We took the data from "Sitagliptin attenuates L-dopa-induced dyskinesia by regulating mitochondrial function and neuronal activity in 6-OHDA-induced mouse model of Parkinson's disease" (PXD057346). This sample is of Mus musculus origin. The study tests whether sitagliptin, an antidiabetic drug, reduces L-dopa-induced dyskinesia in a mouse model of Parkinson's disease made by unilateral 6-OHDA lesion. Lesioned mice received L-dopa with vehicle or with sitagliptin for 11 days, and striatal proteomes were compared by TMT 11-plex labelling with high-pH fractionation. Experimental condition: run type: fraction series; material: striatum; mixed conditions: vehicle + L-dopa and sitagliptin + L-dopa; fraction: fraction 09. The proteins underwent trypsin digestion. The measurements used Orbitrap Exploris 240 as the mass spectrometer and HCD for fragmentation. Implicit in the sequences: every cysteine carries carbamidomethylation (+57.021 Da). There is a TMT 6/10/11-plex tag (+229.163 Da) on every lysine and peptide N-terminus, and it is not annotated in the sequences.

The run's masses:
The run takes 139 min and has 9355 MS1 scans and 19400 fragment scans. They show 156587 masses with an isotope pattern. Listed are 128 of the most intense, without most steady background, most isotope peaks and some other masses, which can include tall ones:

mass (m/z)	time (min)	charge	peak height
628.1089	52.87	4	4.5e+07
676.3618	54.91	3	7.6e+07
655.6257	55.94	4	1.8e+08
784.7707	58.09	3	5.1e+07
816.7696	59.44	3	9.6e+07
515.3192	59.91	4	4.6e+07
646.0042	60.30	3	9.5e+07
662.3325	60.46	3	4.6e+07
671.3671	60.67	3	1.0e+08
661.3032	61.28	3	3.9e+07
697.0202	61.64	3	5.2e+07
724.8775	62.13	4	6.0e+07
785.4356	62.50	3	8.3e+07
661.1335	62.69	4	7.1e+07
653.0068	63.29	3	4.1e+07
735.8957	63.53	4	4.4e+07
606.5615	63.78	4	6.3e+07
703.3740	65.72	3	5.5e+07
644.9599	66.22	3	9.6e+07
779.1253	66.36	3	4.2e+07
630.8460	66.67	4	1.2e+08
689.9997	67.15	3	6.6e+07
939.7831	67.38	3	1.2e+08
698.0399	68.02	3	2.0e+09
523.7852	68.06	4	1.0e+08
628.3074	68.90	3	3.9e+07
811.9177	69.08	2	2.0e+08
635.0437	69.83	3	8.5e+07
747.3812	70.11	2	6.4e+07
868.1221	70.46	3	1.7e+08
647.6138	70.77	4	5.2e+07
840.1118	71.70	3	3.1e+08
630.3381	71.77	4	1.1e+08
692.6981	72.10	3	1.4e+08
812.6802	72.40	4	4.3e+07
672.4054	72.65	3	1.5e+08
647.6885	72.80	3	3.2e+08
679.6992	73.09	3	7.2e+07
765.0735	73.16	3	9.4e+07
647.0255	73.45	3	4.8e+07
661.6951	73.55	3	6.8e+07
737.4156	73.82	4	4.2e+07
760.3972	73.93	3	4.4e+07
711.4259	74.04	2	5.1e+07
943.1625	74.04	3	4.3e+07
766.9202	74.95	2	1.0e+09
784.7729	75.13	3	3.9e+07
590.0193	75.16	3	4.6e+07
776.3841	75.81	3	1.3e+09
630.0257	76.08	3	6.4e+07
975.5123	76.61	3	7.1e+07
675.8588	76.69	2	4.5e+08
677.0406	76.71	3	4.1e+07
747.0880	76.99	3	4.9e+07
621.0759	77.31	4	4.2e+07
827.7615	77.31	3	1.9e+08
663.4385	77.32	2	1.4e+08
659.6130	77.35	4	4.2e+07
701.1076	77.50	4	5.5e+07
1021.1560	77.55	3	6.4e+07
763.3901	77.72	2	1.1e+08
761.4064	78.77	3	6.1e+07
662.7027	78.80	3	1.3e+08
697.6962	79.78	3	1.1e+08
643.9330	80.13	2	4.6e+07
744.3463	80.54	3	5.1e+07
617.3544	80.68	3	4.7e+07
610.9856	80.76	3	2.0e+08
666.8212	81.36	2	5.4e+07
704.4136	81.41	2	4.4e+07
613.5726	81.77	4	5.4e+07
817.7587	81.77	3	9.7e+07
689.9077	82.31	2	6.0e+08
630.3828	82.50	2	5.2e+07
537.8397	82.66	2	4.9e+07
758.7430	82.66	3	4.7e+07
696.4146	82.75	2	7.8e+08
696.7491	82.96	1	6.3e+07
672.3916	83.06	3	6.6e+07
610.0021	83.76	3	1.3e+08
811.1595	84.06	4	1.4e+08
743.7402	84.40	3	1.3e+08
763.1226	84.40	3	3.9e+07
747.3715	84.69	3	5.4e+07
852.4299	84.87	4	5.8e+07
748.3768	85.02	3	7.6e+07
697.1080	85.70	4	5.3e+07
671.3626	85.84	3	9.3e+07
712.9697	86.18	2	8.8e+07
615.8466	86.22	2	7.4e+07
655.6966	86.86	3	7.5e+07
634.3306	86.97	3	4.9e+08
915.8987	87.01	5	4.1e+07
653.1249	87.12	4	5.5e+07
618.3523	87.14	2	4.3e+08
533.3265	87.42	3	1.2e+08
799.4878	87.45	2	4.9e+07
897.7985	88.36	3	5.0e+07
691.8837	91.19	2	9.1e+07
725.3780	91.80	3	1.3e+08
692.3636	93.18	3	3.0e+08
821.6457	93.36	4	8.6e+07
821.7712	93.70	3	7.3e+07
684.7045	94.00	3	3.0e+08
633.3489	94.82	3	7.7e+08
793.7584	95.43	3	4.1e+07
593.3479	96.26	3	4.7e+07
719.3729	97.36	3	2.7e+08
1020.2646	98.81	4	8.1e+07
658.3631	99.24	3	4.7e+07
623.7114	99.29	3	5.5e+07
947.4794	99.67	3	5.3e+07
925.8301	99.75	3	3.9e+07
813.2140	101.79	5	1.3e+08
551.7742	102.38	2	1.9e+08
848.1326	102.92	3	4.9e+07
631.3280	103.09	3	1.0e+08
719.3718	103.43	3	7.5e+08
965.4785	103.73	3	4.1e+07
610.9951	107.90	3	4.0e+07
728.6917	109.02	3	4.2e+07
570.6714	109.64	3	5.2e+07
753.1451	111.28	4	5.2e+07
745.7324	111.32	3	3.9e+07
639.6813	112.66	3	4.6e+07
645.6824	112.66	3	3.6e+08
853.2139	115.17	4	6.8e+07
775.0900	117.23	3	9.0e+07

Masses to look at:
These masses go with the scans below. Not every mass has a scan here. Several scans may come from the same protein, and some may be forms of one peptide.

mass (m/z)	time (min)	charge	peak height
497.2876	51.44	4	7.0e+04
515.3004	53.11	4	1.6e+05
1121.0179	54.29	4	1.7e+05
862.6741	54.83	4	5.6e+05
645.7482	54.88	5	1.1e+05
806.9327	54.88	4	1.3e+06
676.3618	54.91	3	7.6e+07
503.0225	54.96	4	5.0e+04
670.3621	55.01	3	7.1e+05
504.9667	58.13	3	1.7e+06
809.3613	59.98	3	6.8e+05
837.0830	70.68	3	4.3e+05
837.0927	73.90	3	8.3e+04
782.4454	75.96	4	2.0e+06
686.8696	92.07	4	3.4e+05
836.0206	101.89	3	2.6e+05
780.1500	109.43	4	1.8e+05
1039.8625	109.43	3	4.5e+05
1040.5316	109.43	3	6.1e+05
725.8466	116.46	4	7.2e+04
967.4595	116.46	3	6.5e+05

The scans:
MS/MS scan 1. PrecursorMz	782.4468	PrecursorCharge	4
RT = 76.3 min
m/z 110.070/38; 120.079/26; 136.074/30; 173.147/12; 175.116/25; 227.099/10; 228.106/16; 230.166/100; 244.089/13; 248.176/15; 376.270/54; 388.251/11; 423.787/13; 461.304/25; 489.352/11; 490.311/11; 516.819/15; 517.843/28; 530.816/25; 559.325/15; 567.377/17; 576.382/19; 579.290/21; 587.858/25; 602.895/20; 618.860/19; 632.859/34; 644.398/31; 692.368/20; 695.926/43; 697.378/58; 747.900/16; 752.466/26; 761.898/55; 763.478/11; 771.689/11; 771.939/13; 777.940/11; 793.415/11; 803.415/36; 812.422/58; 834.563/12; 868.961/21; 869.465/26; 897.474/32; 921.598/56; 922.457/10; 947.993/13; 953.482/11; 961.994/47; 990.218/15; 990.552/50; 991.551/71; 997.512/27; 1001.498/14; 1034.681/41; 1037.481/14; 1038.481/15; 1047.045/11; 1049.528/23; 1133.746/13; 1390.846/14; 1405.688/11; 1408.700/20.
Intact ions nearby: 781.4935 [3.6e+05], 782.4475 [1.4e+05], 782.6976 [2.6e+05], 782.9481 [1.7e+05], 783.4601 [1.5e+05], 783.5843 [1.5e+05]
Potential peptides:
* TSKVGEGFEETLGEAVISTKK, probability 50%
* TSKVGEGFEETLGEAVLSTKK, probability 50%
The sequence fits with Ile and with Leu.
Interpreted peaks for the leading candidate:
- 120.079: F immonium
- 230.166: tag ion
- 244.089: GEG internal
- 376.270: y1
- 388.251: b3^2
- 461.304: y4^2
- 517.843: y5^2
- 530.816: b6^2
- 559.325: b7^2
- 567.377: y6^2
- 602.895: y7^2
- 632.859: b8^2
- 695.926: y9^2
- 697.378: b9^2
- 752.466: y10^2
- 761.898: b10^2
- 777.940: prec-H2O^4
- 803.415: b11-H2O^2
- 812.422: b11^2
- 834.563: y3
- 868.961: b12^2
- 869.465: b12^2 iso1
- 897.474: b13^2
- 921.598: y4
- 953.482: b14-NH3^2
- 961.994: b14^2
- 997.512: b15^2
- 1034.681: y5
- 1047.045: b16^2
- 1133.746: y6
- 1390.846: y9

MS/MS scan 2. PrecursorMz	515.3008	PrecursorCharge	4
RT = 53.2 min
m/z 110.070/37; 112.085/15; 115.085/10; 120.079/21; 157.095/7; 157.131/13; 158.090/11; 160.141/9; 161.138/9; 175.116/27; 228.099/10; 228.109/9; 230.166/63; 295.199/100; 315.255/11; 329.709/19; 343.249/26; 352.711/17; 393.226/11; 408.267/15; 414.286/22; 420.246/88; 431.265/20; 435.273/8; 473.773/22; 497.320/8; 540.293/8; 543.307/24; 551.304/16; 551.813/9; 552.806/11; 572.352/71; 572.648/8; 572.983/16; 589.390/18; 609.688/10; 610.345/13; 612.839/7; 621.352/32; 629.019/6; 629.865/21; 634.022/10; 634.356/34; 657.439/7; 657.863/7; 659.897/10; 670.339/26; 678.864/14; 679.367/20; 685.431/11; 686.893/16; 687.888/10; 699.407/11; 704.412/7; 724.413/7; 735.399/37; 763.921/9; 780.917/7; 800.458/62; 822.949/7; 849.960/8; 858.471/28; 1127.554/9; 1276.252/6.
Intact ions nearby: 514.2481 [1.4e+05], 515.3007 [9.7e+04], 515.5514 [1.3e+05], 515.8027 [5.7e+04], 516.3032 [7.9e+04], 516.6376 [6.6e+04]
Potential peptides:
* LATGLDGVRIEN[Deamidated]KGR, probability 99%
Interpreted peaks:
- 112.085: R-NH3 immonium
- 157.095: GV internal
- 158.090: y1-NH3
- 175.116: y1
- 230.166: tag ion
- 295.199: y3^2
- 315.255: a1
- 343.249: b1
- 352.711: y4^2
- 414.286: b2
- 420.246: y9^3
- 473.773: y6^2
- 497.320: b3-H2O
- 543.307: y7-NH3^2
- 572.352: b4
- 572.648: y14^3
- 572.983: y14^3 iso1
- 589.390: y3
- 609.688: b13^3
- 621.352: y9-NH3^2
- 629.865: y9^2
- 657.439: a5
- 678.864: y10-NH3^2
- 679.367: y10-NH3^2 iso1
- 685.431: b5
- 704.412: y4
- 735.399: b12^2
- 763.921: y12-NH3^2
- 800.458: b6
- 822.949: y13^2
- 849.960: y14-NH3^2
- 858.471: y14^2

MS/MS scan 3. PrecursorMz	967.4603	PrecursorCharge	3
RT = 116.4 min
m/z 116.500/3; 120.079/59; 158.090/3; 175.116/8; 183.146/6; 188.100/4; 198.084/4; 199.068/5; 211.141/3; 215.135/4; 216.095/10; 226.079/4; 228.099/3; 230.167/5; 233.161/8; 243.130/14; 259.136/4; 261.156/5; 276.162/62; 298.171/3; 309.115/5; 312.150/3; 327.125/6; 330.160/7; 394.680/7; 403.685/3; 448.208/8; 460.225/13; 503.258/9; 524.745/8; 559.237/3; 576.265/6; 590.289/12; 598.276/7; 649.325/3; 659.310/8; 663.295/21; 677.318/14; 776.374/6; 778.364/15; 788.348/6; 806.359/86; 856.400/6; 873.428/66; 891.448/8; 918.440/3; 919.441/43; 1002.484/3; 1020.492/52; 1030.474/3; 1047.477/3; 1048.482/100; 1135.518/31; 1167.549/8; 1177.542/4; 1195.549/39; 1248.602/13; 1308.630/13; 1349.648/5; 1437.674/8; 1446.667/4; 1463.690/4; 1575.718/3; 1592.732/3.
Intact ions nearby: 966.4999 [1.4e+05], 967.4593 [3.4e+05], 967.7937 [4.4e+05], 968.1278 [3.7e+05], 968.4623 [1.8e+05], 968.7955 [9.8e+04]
Potential peptides:
* GSESSELEFLENTLDFPLSQGDTR, probability 99%
Interpreted peaks:
- 120.079: F immonium
- 158.090: y1-NH3
- 175.116: y1
- 183.146: PL-CO internal
- 211.141: PL internal
- 215.135: TL internal
- 216.095: y4-NH3^2
- 230.167: tag ion
- 233.161: FL-CO internal
- 243.130: EL internal
- 259.136: y2-NH3
- 261.156: FL internal
- 276.162: y2
- 298.171: PLS internal
- 312.150: SEL-H2O internal
- 330.160: SEL internal
- 448.208: y4
- 503.258: b3
- 559.237: y5-NH3
- 576.265: y5
- 590.289: b4
- 598.276: PLSQGD internal
- 649.325: a5
- 659.310: b5-H2O
- 663.295: y6
- 677.318: b5
- 776.374: y7
- 778.364: a6
- 788.348: b6-H2O
- 806.359: b6
- 856.400: y8-NH3
- 873.428: y8
- 891.448: a7
- 919.441: b7
- 1002.484: y9-H2O
- 1020.492: y9
- 1030.474: b8-H2O
- 1048.482: b8
- 1135.518: y10
- 1167.549: a9
- 1177.542: b9-H2O
- 1195.549: b9
- 1248.602: y11
- 1308.630: b10
- 1349.648: y12
- 1437.674: b11
- 1446.667: y13-NH3
- 1463.690: y13
- 1592.732: y14

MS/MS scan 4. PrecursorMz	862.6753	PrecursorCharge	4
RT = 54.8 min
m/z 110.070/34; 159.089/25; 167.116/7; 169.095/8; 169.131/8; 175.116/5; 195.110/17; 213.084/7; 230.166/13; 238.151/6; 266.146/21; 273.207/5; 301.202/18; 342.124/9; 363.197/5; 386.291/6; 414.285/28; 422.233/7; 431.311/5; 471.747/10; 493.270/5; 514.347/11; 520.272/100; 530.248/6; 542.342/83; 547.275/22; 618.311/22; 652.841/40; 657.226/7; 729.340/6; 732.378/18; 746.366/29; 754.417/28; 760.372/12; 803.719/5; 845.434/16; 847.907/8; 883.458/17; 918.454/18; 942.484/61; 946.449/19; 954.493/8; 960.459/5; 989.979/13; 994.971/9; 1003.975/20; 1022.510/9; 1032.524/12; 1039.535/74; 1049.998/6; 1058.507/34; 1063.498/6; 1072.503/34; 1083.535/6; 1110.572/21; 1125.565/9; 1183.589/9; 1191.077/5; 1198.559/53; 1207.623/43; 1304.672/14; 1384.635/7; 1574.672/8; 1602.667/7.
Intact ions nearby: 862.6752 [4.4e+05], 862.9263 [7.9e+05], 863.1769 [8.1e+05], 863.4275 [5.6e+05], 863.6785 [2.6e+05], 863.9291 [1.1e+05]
Potential peptides:
* ALQPDEAEDWPGRPQSHPPAPPVQAPSTSR, probability 99%
Interpreted peaks:
- 110.070: H immonium
- 159.089: W immonium
- 167.116: PP-CO internal
- 169.095: PA internal
- 175.116: y1
- 195.110: PP internal
- 213.084: PD internal
- 230.166: tag ion
- 266.146: PPA internal
- 273.207: a1
- 301.202: b1
- 342.124: PDE internal
- 363.197: y3
- 386.291: a2
- 414.285: b2
- 422.233: PPVQ internal
- 471.747: y9^2
- 493.270: PPVQA internal
- 514.347: a3
- 520.272: y10^2
- 530.248: y5-NH3
- 542.342: b3
- 547.275: y5
- 618.311: y6
- 652.841: y13^2
- 657.226: PDEAED internal
- 729.340: y7-NH3
- 746.366: y7
- 754.417: b5
- 803.719: b20^3
- 845.434: y8
- 847.907: b13^2
- 883.458: b6
- 942.484: y9
- 954.493: b7
- 960.459: b15^2
- 994.971: b16-H2O^2
- 1003.975: b16^2
- 1022.510: y10-NH3
- 1032.524: y20^2
- 1039.535: y10
- 1063.498: b17-H2O^2
- 1072.503: b17^2
- 1083.535: b8
- 1110.572: y11
- 1125.565: y21^2
- 1198.559: b9
- 1207.623: y12
- 1304.672: y13
- 1384.635: b10

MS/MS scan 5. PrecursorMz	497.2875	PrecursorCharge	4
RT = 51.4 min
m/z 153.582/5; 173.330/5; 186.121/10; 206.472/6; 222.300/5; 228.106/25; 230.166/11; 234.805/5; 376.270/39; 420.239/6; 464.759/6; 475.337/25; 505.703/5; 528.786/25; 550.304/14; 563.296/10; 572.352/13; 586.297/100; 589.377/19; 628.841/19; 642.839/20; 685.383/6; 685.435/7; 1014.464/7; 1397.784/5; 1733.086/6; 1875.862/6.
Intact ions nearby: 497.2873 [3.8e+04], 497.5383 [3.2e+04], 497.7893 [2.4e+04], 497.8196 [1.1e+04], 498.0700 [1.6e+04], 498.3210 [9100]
Potential peptides:
* HLREYQDLLNVK, probability 99%
Interpreted peaks:
- 230.166: tag ion
- 376.270: y1
- 464.759: b5^2
- 475.337: y2
- 528.786: b6^2
- 572.352: y3-NH3
- 586.297: b7^2
- 589.377: y3
- 642.839: b8^2
- 685.435: y4-NH3

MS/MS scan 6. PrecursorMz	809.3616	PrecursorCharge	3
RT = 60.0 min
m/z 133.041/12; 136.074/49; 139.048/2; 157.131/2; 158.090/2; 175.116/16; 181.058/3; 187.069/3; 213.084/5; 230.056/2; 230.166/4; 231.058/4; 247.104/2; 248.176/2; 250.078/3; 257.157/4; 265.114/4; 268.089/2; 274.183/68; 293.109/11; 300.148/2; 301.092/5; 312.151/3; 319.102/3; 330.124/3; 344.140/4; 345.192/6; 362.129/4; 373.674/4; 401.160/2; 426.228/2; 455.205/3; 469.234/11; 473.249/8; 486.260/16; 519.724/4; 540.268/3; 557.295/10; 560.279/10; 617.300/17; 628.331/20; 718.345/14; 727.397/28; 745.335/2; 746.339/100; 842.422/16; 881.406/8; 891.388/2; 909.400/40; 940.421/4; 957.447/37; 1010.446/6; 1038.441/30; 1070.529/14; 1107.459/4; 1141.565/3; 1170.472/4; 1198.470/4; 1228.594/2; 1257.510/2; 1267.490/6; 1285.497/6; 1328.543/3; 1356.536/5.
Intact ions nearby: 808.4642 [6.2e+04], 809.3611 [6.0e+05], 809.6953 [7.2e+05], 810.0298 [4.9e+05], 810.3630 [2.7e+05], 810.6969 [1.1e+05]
Potential peptides:
* DQSGEYECSALN[Deamidated]DVAAPDVR, probability 99%
Interpreted peaks:
- 133.041: C(cam) immonium
- 136.074: Y immonium
- 158.090: y1-NH3
- 175.116: y1
- 187.069: GE internal
- 213.084: PD internal
- 230.166: tag ion
- 231.058: N[Deamidated]D internal
- 257.157: y2-NH3
- 265.114: EY-CO internal
- 274.183: y2
- 293.109: EY internal
- 300.148: ALN[Deamidated] internal
- 301.092: CSA-H2O internal
- 312.151: PDV internal
- 319.102: CSA internal
- 330.124: N[Deamidated]DV internal
- 344.140: LN[Deamidated]D internal
- 345.192: b1
- 401.160: N[Deamidated]DVA internal
- 469.234: y4-NH3
- 473.249: b2
- 486.260: y4
- 540.268: y5-NH3
- 557.295: y5
- 560.279: b3
- 617.300: b4
- 628.331: y6
- 718.345: a5
- 727.397: y7
- 746.339: b5
- 842.422: y8
- 881.406: a6
- 891.388: b6-H2O
- 909.400: b6
- 940.421: y9-NH3
- 957.447: y9
- 1010.446: a7
- 1038.441: b7
- 1070.529: y10
- 1141.565: y11
- 1170.472: a8
- 1198.470: b8
- 1228.594: y12
- 1257.510: a9
- 1267.490: b9-H2O
- 1285.497: b9
- 1328.543: a10
- 1356.536: b10

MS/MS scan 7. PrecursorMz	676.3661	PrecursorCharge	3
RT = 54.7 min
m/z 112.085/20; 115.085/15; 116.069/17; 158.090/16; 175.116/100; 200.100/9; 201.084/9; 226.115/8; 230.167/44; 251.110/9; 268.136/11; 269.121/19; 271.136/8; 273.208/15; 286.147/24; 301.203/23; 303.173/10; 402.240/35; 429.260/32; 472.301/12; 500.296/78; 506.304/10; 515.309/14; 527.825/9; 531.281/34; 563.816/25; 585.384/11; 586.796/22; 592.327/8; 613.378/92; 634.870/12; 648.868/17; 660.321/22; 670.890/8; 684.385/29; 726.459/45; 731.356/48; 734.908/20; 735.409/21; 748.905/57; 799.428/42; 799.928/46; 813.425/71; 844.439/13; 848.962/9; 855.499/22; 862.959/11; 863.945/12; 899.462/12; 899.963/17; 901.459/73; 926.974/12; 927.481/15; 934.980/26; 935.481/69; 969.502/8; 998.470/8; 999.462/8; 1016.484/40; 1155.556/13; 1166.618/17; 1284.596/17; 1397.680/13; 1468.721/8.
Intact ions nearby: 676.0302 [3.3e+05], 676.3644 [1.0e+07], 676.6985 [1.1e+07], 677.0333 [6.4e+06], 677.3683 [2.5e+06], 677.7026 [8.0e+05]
Potential peptides:
* AQALLERDGLAEEVQR, probability 99%
Interpreted peaks:
- 112.085: R-NH3 immonium
- 158.090: y1-NH3
- 175.116: y1
- 200.100: QA internal
- 201.084: AE internal
- 230.167: tag ion
- 273.208: a1
- 286.147: y2-NH3
- 301.203: b1
- 303.173: y2
- 402.240: y3
- 429.260: b2
- 472.301: a3
- 500.296: b3
- 506.304: b7^2
- 531.281: y4
- 563.816: b8^2
- 585.384: a4
- 586.796: y10^2
- 592.327: b9^2
- 613.378: b4
- 648.868: b10^2
- 660.321: y5
- 684.385: b11^2
- 726.459: b5
- 731.356: y6
- 748.905: b12^2
- 813.425: b13^2
- 844.439: y7
- 855.499: b6
- 862.959: b14^2
- 863.945: y15^2
- 901.459: y8
- 998.470: y9-H2O
- 999.462: y9-NH3
- 1016.484: y9
- 1155.556: y10-NH3
- 1166.618: b9-NH3
- 1284.596: y11-NH3
- 1397.680: y12-NH3

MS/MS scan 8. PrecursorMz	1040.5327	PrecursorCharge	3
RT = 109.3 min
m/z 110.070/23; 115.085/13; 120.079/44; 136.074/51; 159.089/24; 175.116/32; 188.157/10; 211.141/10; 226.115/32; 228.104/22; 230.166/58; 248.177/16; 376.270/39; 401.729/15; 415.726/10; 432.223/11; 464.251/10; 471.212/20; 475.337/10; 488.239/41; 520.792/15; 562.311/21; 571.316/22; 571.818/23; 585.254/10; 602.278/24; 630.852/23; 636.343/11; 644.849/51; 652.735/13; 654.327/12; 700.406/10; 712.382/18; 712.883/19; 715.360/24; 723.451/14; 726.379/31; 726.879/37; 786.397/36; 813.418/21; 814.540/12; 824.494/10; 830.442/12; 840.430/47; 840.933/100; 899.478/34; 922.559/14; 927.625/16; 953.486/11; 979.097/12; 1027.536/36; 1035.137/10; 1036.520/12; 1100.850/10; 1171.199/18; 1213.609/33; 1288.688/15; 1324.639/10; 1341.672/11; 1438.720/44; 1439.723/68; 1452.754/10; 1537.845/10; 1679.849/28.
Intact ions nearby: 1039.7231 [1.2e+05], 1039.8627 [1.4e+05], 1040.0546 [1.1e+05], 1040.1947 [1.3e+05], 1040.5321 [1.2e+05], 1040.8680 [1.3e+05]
Potential peptides:
* SDRIEPLTFYLDPQWQLALNPSER at M+2, probability 99%
Interpreted peaks:
- 120.079: F immonium
- 136.074: Y immonium
- 159.089: W immonium
- 175.116: y1
- 211.141: PL internal
- 226.115: PQ internal
- 230.166: tag ion
- 415.726: b5^2
- 432.223: b2
- 464.251: b6^2
- 471.212: y4-NH3
- 488.239: y4
- 520.792: b7^2
- 562.311: b8-H2O^2
- 571.316: b8^2
- 571.818: b8^2 iso1
- 585.254: y5-NH3
- 602.278: y5
- 644.849: b9^2
- 715.360: y6
- 726.379: b10^2
- 726.879: b10^2 iso1
- 786.397: y7
- 813.418: b5-NH3
- 830.442: b5
- 840.430: b12^2
- 840.933: b12^2 iso1
- 899.478: y8
- 1027.536: y9
- 1213.609: y10
- 1288.688: b9
- 1324.639: y11-NH3
- 1341.672: y11
- 1438.720: y12
- 1439.723: y12 iso1
- 1679.849: b12

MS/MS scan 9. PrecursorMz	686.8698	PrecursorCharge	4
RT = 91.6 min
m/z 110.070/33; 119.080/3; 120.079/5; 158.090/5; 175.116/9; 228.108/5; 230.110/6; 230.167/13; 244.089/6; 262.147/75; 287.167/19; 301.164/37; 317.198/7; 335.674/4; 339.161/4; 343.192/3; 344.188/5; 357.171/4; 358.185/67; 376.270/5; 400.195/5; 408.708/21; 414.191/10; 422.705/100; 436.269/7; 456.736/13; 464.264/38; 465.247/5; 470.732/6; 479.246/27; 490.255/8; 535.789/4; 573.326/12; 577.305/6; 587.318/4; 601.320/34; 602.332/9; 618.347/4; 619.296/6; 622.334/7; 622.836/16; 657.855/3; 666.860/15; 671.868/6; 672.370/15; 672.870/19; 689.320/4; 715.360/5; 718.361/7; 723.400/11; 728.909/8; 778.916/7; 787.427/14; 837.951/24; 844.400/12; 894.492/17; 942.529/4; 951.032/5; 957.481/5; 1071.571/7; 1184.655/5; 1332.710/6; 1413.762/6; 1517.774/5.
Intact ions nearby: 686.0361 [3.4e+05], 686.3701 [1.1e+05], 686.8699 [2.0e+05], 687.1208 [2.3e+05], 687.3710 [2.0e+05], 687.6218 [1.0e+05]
Potential peptides:
* SFHNELLTQLEQKVELDSR, probability 99%
Interpreted peaks:
- 110.070: H immonium
- 120.079: F immonium
- 158.090: y1-NH3
- 175.116: y1
- 230.110: TQ internal
- 230.167: tag ion
- 244.089: NE internal
- 262.147: y2
- 301.164: b3^2
- 317.198: b1
- 339.161: NEL-H2O internal
- 343.192: LTQ internal
- 357.171: NEL internal
- 358.185: b4^2
- 414.191: b5-NH3^2
- 422.705: b5^2
- 436.269: a2
- 464.264: b2
- 470.732: b6-NH3^2
- 479.246: b6^2
- 490.255: y4
- 535.789: b7^2
- 573.326: a3
- 577.305: b8-H2O^2
- 601.320: b3
- 619.296: y5
- 657.855: y9-H2O^2
- 666.860: y9^2
- 715.360: b4
- 718.361: y6
- 723.400: y10^2
- 778.916: y11-NH3^2
- 787.427: y11^2
- 837.951: y12^2
- 844.400: b5
- 894.492: y13^2
- 942.529: y14-NH3^2
- 951.032: y14^2
- 957.481: b6
- 1184.655: b16^2
- 1332.710: y9

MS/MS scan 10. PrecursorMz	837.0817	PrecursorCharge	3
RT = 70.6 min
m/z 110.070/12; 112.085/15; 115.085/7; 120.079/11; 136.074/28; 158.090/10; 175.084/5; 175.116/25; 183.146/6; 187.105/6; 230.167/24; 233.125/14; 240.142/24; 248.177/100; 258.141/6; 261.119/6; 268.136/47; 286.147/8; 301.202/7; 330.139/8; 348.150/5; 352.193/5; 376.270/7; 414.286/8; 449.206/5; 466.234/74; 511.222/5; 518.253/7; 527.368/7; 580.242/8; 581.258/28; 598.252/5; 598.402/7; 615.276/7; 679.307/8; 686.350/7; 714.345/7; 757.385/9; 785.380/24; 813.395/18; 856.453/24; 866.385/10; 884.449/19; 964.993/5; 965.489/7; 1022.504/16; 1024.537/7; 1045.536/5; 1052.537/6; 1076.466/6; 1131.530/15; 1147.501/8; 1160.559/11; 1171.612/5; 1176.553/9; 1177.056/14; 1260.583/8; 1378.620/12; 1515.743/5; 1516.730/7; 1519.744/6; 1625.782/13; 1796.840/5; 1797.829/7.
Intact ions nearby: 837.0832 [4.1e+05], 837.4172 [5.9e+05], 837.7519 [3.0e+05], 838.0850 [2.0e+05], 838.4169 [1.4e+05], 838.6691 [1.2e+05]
Potential peptides:
* Q[Ammonia-loss]RPYSVAVPAFSQGLDDYGAR, probability 25%
* QRPYSVAVPAFSQ[Ammonia-loss]GLDDYGAR, probability 10%
Localization is not certain.
Interpreted peaks for the leading candidate:
- 112.085: R-NH3 immonium
- 120.079: F immonium
- 136.074: Y immonium
- 158.090: y1-NH3
- 175.116: y1
- 230.167: tag ion
- 258.141: SVA internal
- 286.147: y3-NH3
- 330.139: PYS-H2O internal
- 348.150: PYS internal
- 449.206: y4-NH3
- 466.234: y4
- 518.253: PYSVA internal
- 581.258: y5
- 866.385: y8
- 964.993: b16^2
- 965.489: b16^2 iso1
- 1022.504: b17^2
- 1378.620: y13-H2O

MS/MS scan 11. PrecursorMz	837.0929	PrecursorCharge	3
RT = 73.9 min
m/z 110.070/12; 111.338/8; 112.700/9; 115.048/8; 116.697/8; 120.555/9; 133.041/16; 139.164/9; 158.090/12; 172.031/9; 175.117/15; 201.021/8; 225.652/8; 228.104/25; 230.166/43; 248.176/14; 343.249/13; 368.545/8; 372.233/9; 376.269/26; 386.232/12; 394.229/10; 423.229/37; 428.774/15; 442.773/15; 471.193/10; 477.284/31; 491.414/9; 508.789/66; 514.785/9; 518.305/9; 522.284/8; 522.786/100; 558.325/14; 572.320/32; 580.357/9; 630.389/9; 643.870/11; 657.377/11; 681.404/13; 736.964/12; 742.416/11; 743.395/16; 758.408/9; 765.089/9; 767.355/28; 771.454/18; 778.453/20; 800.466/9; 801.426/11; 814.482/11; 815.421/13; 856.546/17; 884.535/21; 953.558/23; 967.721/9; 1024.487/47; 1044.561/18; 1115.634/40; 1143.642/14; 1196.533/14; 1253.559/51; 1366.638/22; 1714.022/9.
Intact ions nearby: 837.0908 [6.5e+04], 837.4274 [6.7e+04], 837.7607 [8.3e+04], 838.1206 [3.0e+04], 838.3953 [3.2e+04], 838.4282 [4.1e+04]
Potential peptides:
* RGITNLCVIGGDGSLTGADTFR, probability 99%
Interpreted peaks:
- 115.048: GG internal
- 133.041: C(cam) immonium
- 158.090: y1-NH3
- 175.117: y1
- 230.166: tag ion
- 386.232: b5^2
- 423.229: y3
- 442.773: b6^2
- 522.786: b7^2
- 572.320: b8^2
- 657.377: b10^2
- 743.395: b12^2
- 767.355: y7
- 771.454: b5
- 815.421: b14^2
- 856.546: a6
- 884.535: b6
- 1024.487: y10
- 1044.561: b7
- 1115.634: a8
- 1143.642: b8
- 1196.533: y12
- 1253.559: y13
- 1366.638: y14

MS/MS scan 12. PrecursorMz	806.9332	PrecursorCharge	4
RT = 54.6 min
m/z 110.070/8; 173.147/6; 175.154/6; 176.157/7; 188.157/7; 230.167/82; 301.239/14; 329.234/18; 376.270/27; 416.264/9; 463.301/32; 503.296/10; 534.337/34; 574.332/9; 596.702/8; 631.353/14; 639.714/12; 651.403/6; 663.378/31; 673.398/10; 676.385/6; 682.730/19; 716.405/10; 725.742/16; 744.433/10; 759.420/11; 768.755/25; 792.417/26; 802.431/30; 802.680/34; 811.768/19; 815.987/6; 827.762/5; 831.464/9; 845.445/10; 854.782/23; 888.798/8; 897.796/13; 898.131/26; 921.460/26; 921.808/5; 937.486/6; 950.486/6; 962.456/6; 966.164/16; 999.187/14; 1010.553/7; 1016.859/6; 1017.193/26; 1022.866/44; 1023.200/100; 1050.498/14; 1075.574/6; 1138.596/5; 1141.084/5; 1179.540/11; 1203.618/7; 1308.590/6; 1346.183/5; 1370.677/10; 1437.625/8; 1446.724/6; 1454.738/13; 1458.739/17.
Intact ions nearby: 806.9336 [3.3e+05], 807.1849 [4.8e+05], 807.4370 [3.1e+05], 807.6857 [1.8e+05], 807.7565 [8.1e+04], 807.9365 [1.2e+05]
Potential peptides:
* VSSAGLSLKKEEEEEEEEASK, probability 99%
Interpreted peaks:
- 230.167: tag ion
- 301.239: a1
- 329.234: b1
- 376.270: y1
- 416.264: b2
- 463.301: y2
- 503.296: b3
- 534.337: y3
- 574.332: b4
- 596.702: b11^3
- 631.353: b5
- 639.714: b12^3
- 651.403: b9^2
- 663.378: y4
- 682.730: b13^3
- 725.742: b14^3
- 744.433: b6
- 768.755: b15^3
- 792.417: y5
- 802.431: prec-H2O^4
- 802.680: prec-NH3^4
- 811.768: b16^3
- 827.762: y15^3
- 831.464: b7
- 854.782: b17^3
- 897.796: b18^3
- 898.131: b18^3 iso1
- 921.460: y6
- 950.486: b20^3
- 962.456: y12^2
- 966.164: y20^3
- 1050.498: y7
- 1075.574: prec^3
- 1141.084: y13^2
- 1179.540: y8
- 1308.590: y9
- 1346.183: b18^2
- 1437.625: y10

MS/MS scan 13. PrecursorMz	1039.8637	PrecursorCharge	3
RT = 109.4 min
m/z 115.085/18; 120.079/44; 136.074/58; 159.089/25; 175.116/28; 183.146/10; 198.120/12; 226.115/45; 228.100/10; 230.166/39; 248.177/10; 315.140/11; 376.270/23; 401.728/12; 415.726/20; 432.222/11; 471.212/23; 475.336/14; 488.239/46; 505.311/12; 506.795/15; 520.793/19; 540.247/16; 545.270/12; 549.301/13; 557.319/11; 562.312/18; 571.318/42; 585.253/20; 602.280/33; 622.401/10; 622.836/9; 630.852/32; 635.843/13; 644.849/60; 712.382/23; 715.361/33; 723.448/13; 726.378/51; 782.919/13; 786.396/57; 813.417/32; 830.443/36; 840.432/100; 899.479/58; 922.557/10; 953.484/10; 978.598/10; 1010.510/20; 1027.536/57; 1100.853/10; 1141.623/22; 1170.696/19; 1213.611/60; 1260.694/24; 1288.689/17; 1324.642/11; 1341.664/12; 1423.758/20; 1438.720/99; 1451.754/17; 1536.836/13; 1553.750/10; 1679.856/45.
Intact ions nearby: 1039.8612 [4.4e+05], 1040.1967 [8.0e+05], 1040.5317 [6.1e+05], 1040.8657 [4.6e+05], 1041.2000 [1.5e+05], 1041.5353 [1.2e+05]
Potential peptides:
* SDRIEPLTFYLDPQWQLALNPSER, probability 99%
Interpreted peaks:
- 120.079: F immonium
- 136.074: Y immonium
- 159.089: W immonium
- 175.116: y1
- 198.120: PQ-CO internal
- 226.115: PQ internal
- 230.166: tag ion
- 315.140: QW internal
- 415.726: b5^2
- 432.222: b2
- 471.212: y4-NH3
- 488.239: y4
- 520.793: b7^2
- 540.247: PQWQ internal
- 562.312: b8-H2O^2
- 571.318: b8^2
- 585.253: y5-NH3
- 602.280: y5
- 635.843: b9-H2O^2
- 644.849: b9^2
- 715.361: y6
- 726.378: b10^2
- 782.919: b11^2
- 786.396: y7
- 813.417: b5-NH3
- 830.443: b5
- 840.432: b12^2
- 899.479: y8
- 1010.510: y9-NH3
- 1027.536: y9
- 1141.623: b8
- 1213.611: y10
- 1260.694: a9
- 1288.689: b9
- 1324.642: y11-NH3
- 1341.664: y11
- 1423.758: a10
- 1438.720: y12
- 1451.754: b10
- 1553.750: y13
- 1679.856: b12

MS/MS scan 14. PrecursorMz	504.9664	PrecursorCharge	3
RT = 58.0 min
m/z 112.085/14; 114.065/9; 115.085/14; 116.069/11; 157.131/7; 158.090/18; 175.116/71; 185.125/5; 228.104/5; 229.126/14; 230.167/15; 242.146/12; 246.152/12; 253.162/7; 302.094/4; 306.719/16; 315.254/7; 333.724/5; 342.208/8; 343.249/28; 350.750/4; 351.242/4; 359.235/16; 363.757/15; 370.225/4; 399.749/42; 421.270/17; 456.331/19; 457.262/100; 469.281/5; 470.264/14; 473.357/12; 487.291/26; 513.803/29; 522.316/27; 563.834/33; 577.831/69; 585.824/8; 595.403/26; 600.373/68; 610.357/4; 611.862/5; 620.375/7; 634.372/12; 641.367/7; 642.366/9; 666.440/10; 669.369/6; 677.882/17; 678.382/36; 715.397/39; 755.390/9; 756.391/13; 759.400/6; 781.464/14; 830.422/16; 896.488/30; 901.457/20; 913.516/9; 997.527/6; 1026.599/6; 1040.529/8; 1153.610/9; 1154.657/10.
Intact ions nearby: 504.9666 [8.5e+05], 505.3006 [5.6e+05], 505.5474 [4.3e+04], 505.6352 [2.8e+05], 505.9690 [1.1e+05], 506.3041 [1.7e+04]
Potential peptides:
* LLRADDLQLAR, probability 99%
Interpreted peaks:
- 112.085: R-NH3 immonium
- 157.131: LA-CO internal
- 158.090: y1-NH3
- 175.116: y1
- 185.125: LA internal
- 229.126: y2-NH3
- 230.167: tag ion
- 242.146: LQ internal
- 246.152: y2
- 302.094: ADD internal
- 306.719: b3^2
- 315.254: a1
- 333.724: b4-NH3^2
- 342.208: y3-NH3
- 343.249: b1
- 359.235: y3
- 399.749: b5^2
- 456.331: b2
- 457.262: b6^2
- 469.281: y4-H2O
- 470.264: y4-NH3
- 487.291: y4
- 513.803: b7^2
- 577.831: b8^2
- 585.824: y10^2
- 595.403: b3-NH3
- 600.373: y5
- 634.372: b9^2
- 666.440: b4-NH3
- 715.397: y6
- 781.464: b5-NH3
- 830.422: y7
- 896.488: b6-NH3
- 901.457: y8
- 913.516: b6
- 1026.599: b7
- 1040.529: y9-NH3
- 1153.610: y10-NH3
- 1154.657: b8

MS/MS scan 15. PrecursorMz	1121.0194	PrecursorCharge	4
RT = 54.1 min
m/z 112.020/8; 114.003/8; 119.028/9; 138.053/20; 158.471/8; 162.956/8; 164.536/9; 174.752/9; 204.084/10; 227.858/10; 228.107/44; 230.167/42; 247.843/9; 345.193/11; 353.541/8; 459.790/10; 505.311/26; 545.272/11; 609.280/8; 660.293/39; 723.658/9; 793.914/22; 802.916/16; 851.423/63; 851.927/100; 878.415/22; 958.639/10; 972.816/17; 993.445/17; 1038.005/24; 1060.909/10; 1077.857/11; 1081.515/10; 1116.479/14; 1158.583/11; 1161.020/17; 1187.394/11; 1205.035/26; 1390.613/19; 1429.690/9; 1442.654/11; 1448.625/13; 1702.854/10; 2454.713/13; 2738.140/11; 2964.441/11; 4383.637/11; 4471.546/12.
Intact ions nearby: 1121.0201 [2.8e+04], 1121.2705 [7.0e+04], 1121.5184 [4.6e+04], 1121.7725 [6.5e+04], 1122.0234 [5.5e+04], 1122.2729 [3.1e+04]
Potential peptides: unknown

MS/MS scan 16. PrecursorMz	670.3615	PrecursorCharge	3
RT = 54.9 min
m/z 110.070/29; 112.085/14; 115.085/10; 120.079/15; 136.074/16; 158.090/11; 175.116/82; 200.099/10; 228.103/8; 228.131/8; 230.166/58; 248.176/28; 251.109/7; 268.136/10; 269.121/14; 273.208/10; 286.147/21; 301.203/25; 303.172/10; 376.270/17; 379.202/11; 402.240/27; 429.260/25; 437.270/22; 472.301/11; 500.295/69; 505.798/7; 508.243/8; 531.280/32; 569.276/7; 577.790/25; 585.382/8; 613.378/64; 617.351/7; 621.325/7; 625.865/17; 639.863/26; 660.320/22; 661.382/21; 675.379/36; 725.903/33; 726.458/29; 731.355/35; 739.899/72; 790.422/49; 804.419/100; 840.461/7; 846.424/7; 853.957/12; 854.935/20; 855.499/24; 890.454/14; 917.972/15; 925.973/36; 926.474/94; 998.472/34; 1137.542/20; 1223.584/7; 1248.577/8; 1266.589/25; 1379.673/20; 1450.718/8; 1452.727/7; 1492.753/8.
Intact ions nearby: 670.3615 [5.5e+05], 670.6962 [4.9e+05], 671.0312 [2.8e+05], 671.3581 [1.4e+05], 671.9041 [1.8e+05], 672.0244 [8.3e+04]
Compared with scan 7, the neutral mass is about 18.01 Da lighter. Shared peaks include scan 7's b5, b6, y1, y2, y3, y4, y5 and y6. Moved by the same mass, divided by the ion's charge: scan 7's b10^2 to 639.863, b11^2 to 675.379, b12^2 to 739.899, b13^2 to 804.419, b14^2 to 853.957.
Potential peptides:
* AQALLERD[Dehydrated]GLAEEVQR, probability 85%
Interpreted peaks:
- 112.085: R-NH3 immonium
- 158.090: y1-NH3
- 175.116: y1
- 200.099: QA internal
- 228.131: VQ internal
- 230.166: tag ion
- 273.208: a1
- 286.147: y2-NH3
- 301.203: b1
- 303.172: y2
- 402.240: y3
- 429.260: b2
- 472.301: a3
- 500.295: b3
- 531.280: y4
- 569.276: y10-NH3^2
- 577.790: y10^2
- 585.382: a4
- 613.378: b4
- 639.863: b10^2
- 660.320: y5
- 675.379: b11^2
- 726.458: b5
- 731.355: y6
- 739.899: b12^2
- 804.419: b13^2
- 846.424: y15-NH3^2
- 853.957: b14^2
- 854.935: y15^2
- 855.499: b6
- 998.472: y9
- 1137.542: y10-NH3
- 1266.589: y11-NH3
- 1379.673: y12-NH3
- 1492.753: y13-NH3

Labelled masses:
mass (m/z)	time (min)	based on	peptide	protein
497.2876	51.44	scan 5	HLREYQDLLNVK	Ina (or a close relative)
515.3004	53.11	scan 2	LATGLDGVRIEN[Deamidated]KGR	Opcml
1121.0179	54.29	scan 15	unassigned	-
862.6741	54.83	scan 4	ALQPDEAEDWPGRPQSHPPAPPVQAPSTSR	Prrt3
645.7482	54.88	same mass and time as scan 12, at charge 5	VSSAGLSLKKEEEEEEEEASK	Ina
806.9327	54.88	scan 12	VSSAGLSLKKEEEEEEEEASK	Ina
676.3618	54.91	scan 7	AQALLERDGLAEEVQR	Ina
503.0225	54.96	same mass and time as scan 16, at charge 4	AQALLERD[Dehydrated]GLAEEVQR	Ina
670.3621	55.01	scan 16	AQALLERD[Dehydrated]GLAEEVQR	Ina
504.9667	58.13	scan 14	LLRADDLQLAR	Prrt3
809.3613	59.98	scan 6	DQSGEYECSALN[Deamidated]DVAAPDVR	Opcml
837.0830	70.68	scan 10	Q[Ammonia-loss]RPYSVAVPAFSQGLDDYGAR (only a guess)	Baiap2, if the peptide is right
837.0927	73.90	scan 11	RGITNLCVIGGDGSLTGADTFR	Pfkm
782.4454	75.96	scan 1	TSKVGEGFEETLGEAVISTKK (I or L uncertain)	Ina
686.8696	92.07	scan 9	SFHNELLTQLEQKVELDSR	Baiap2
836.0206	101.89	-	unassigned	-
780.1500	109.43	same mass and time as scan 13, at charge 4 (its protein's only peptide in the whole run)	SDRIEPLTFYLDPQWQLALNPSER	Enpp1 (rests on one peptide)
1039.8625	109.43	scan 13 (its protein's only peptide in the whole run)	SDRIEPLTFYLDPQWQLALNPSER	Enpp1 (rests on one peptide)
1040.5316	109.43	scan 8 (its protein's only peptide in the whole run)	SDRIEPLTFYLDPQWQLALNPSER at M+2	Enpp1 (rests on one peptide)
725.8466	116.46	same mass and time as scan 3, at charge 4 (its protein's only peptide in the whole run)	GSESSELEFLENTLDFPLSQGDTR	Lmtk2 (rests on one peptide)
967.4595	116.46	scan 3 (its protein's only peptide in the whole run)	GSESSELEFLENTLDFPLSQGDTR	Lmtk2 (rests on one peptide)

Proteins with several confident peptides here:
- Scans 1, 5, 7, 12 and 16: 4 peptides of Alpha-internexin (Ina, P46660). These scans cover residues 162-177, 375-386, 439-459 and 465-485 of its 501 residues. 1 of the peptides could also come from a close relative.
- Scans 2 and 6: 2 peptides of Opioid binding protein/cell adhesion molecule-like (Opcml, G5E8G3). These scans cover residues 195-214 and 263-277 of its 345 residues.
- Scans 4 and 14: 2 peptides of Proline-rich transmembrane protein 3 (Prrt3, Q6PE13). These scans cover residues 100-110 and 377-406 of its 971 residues.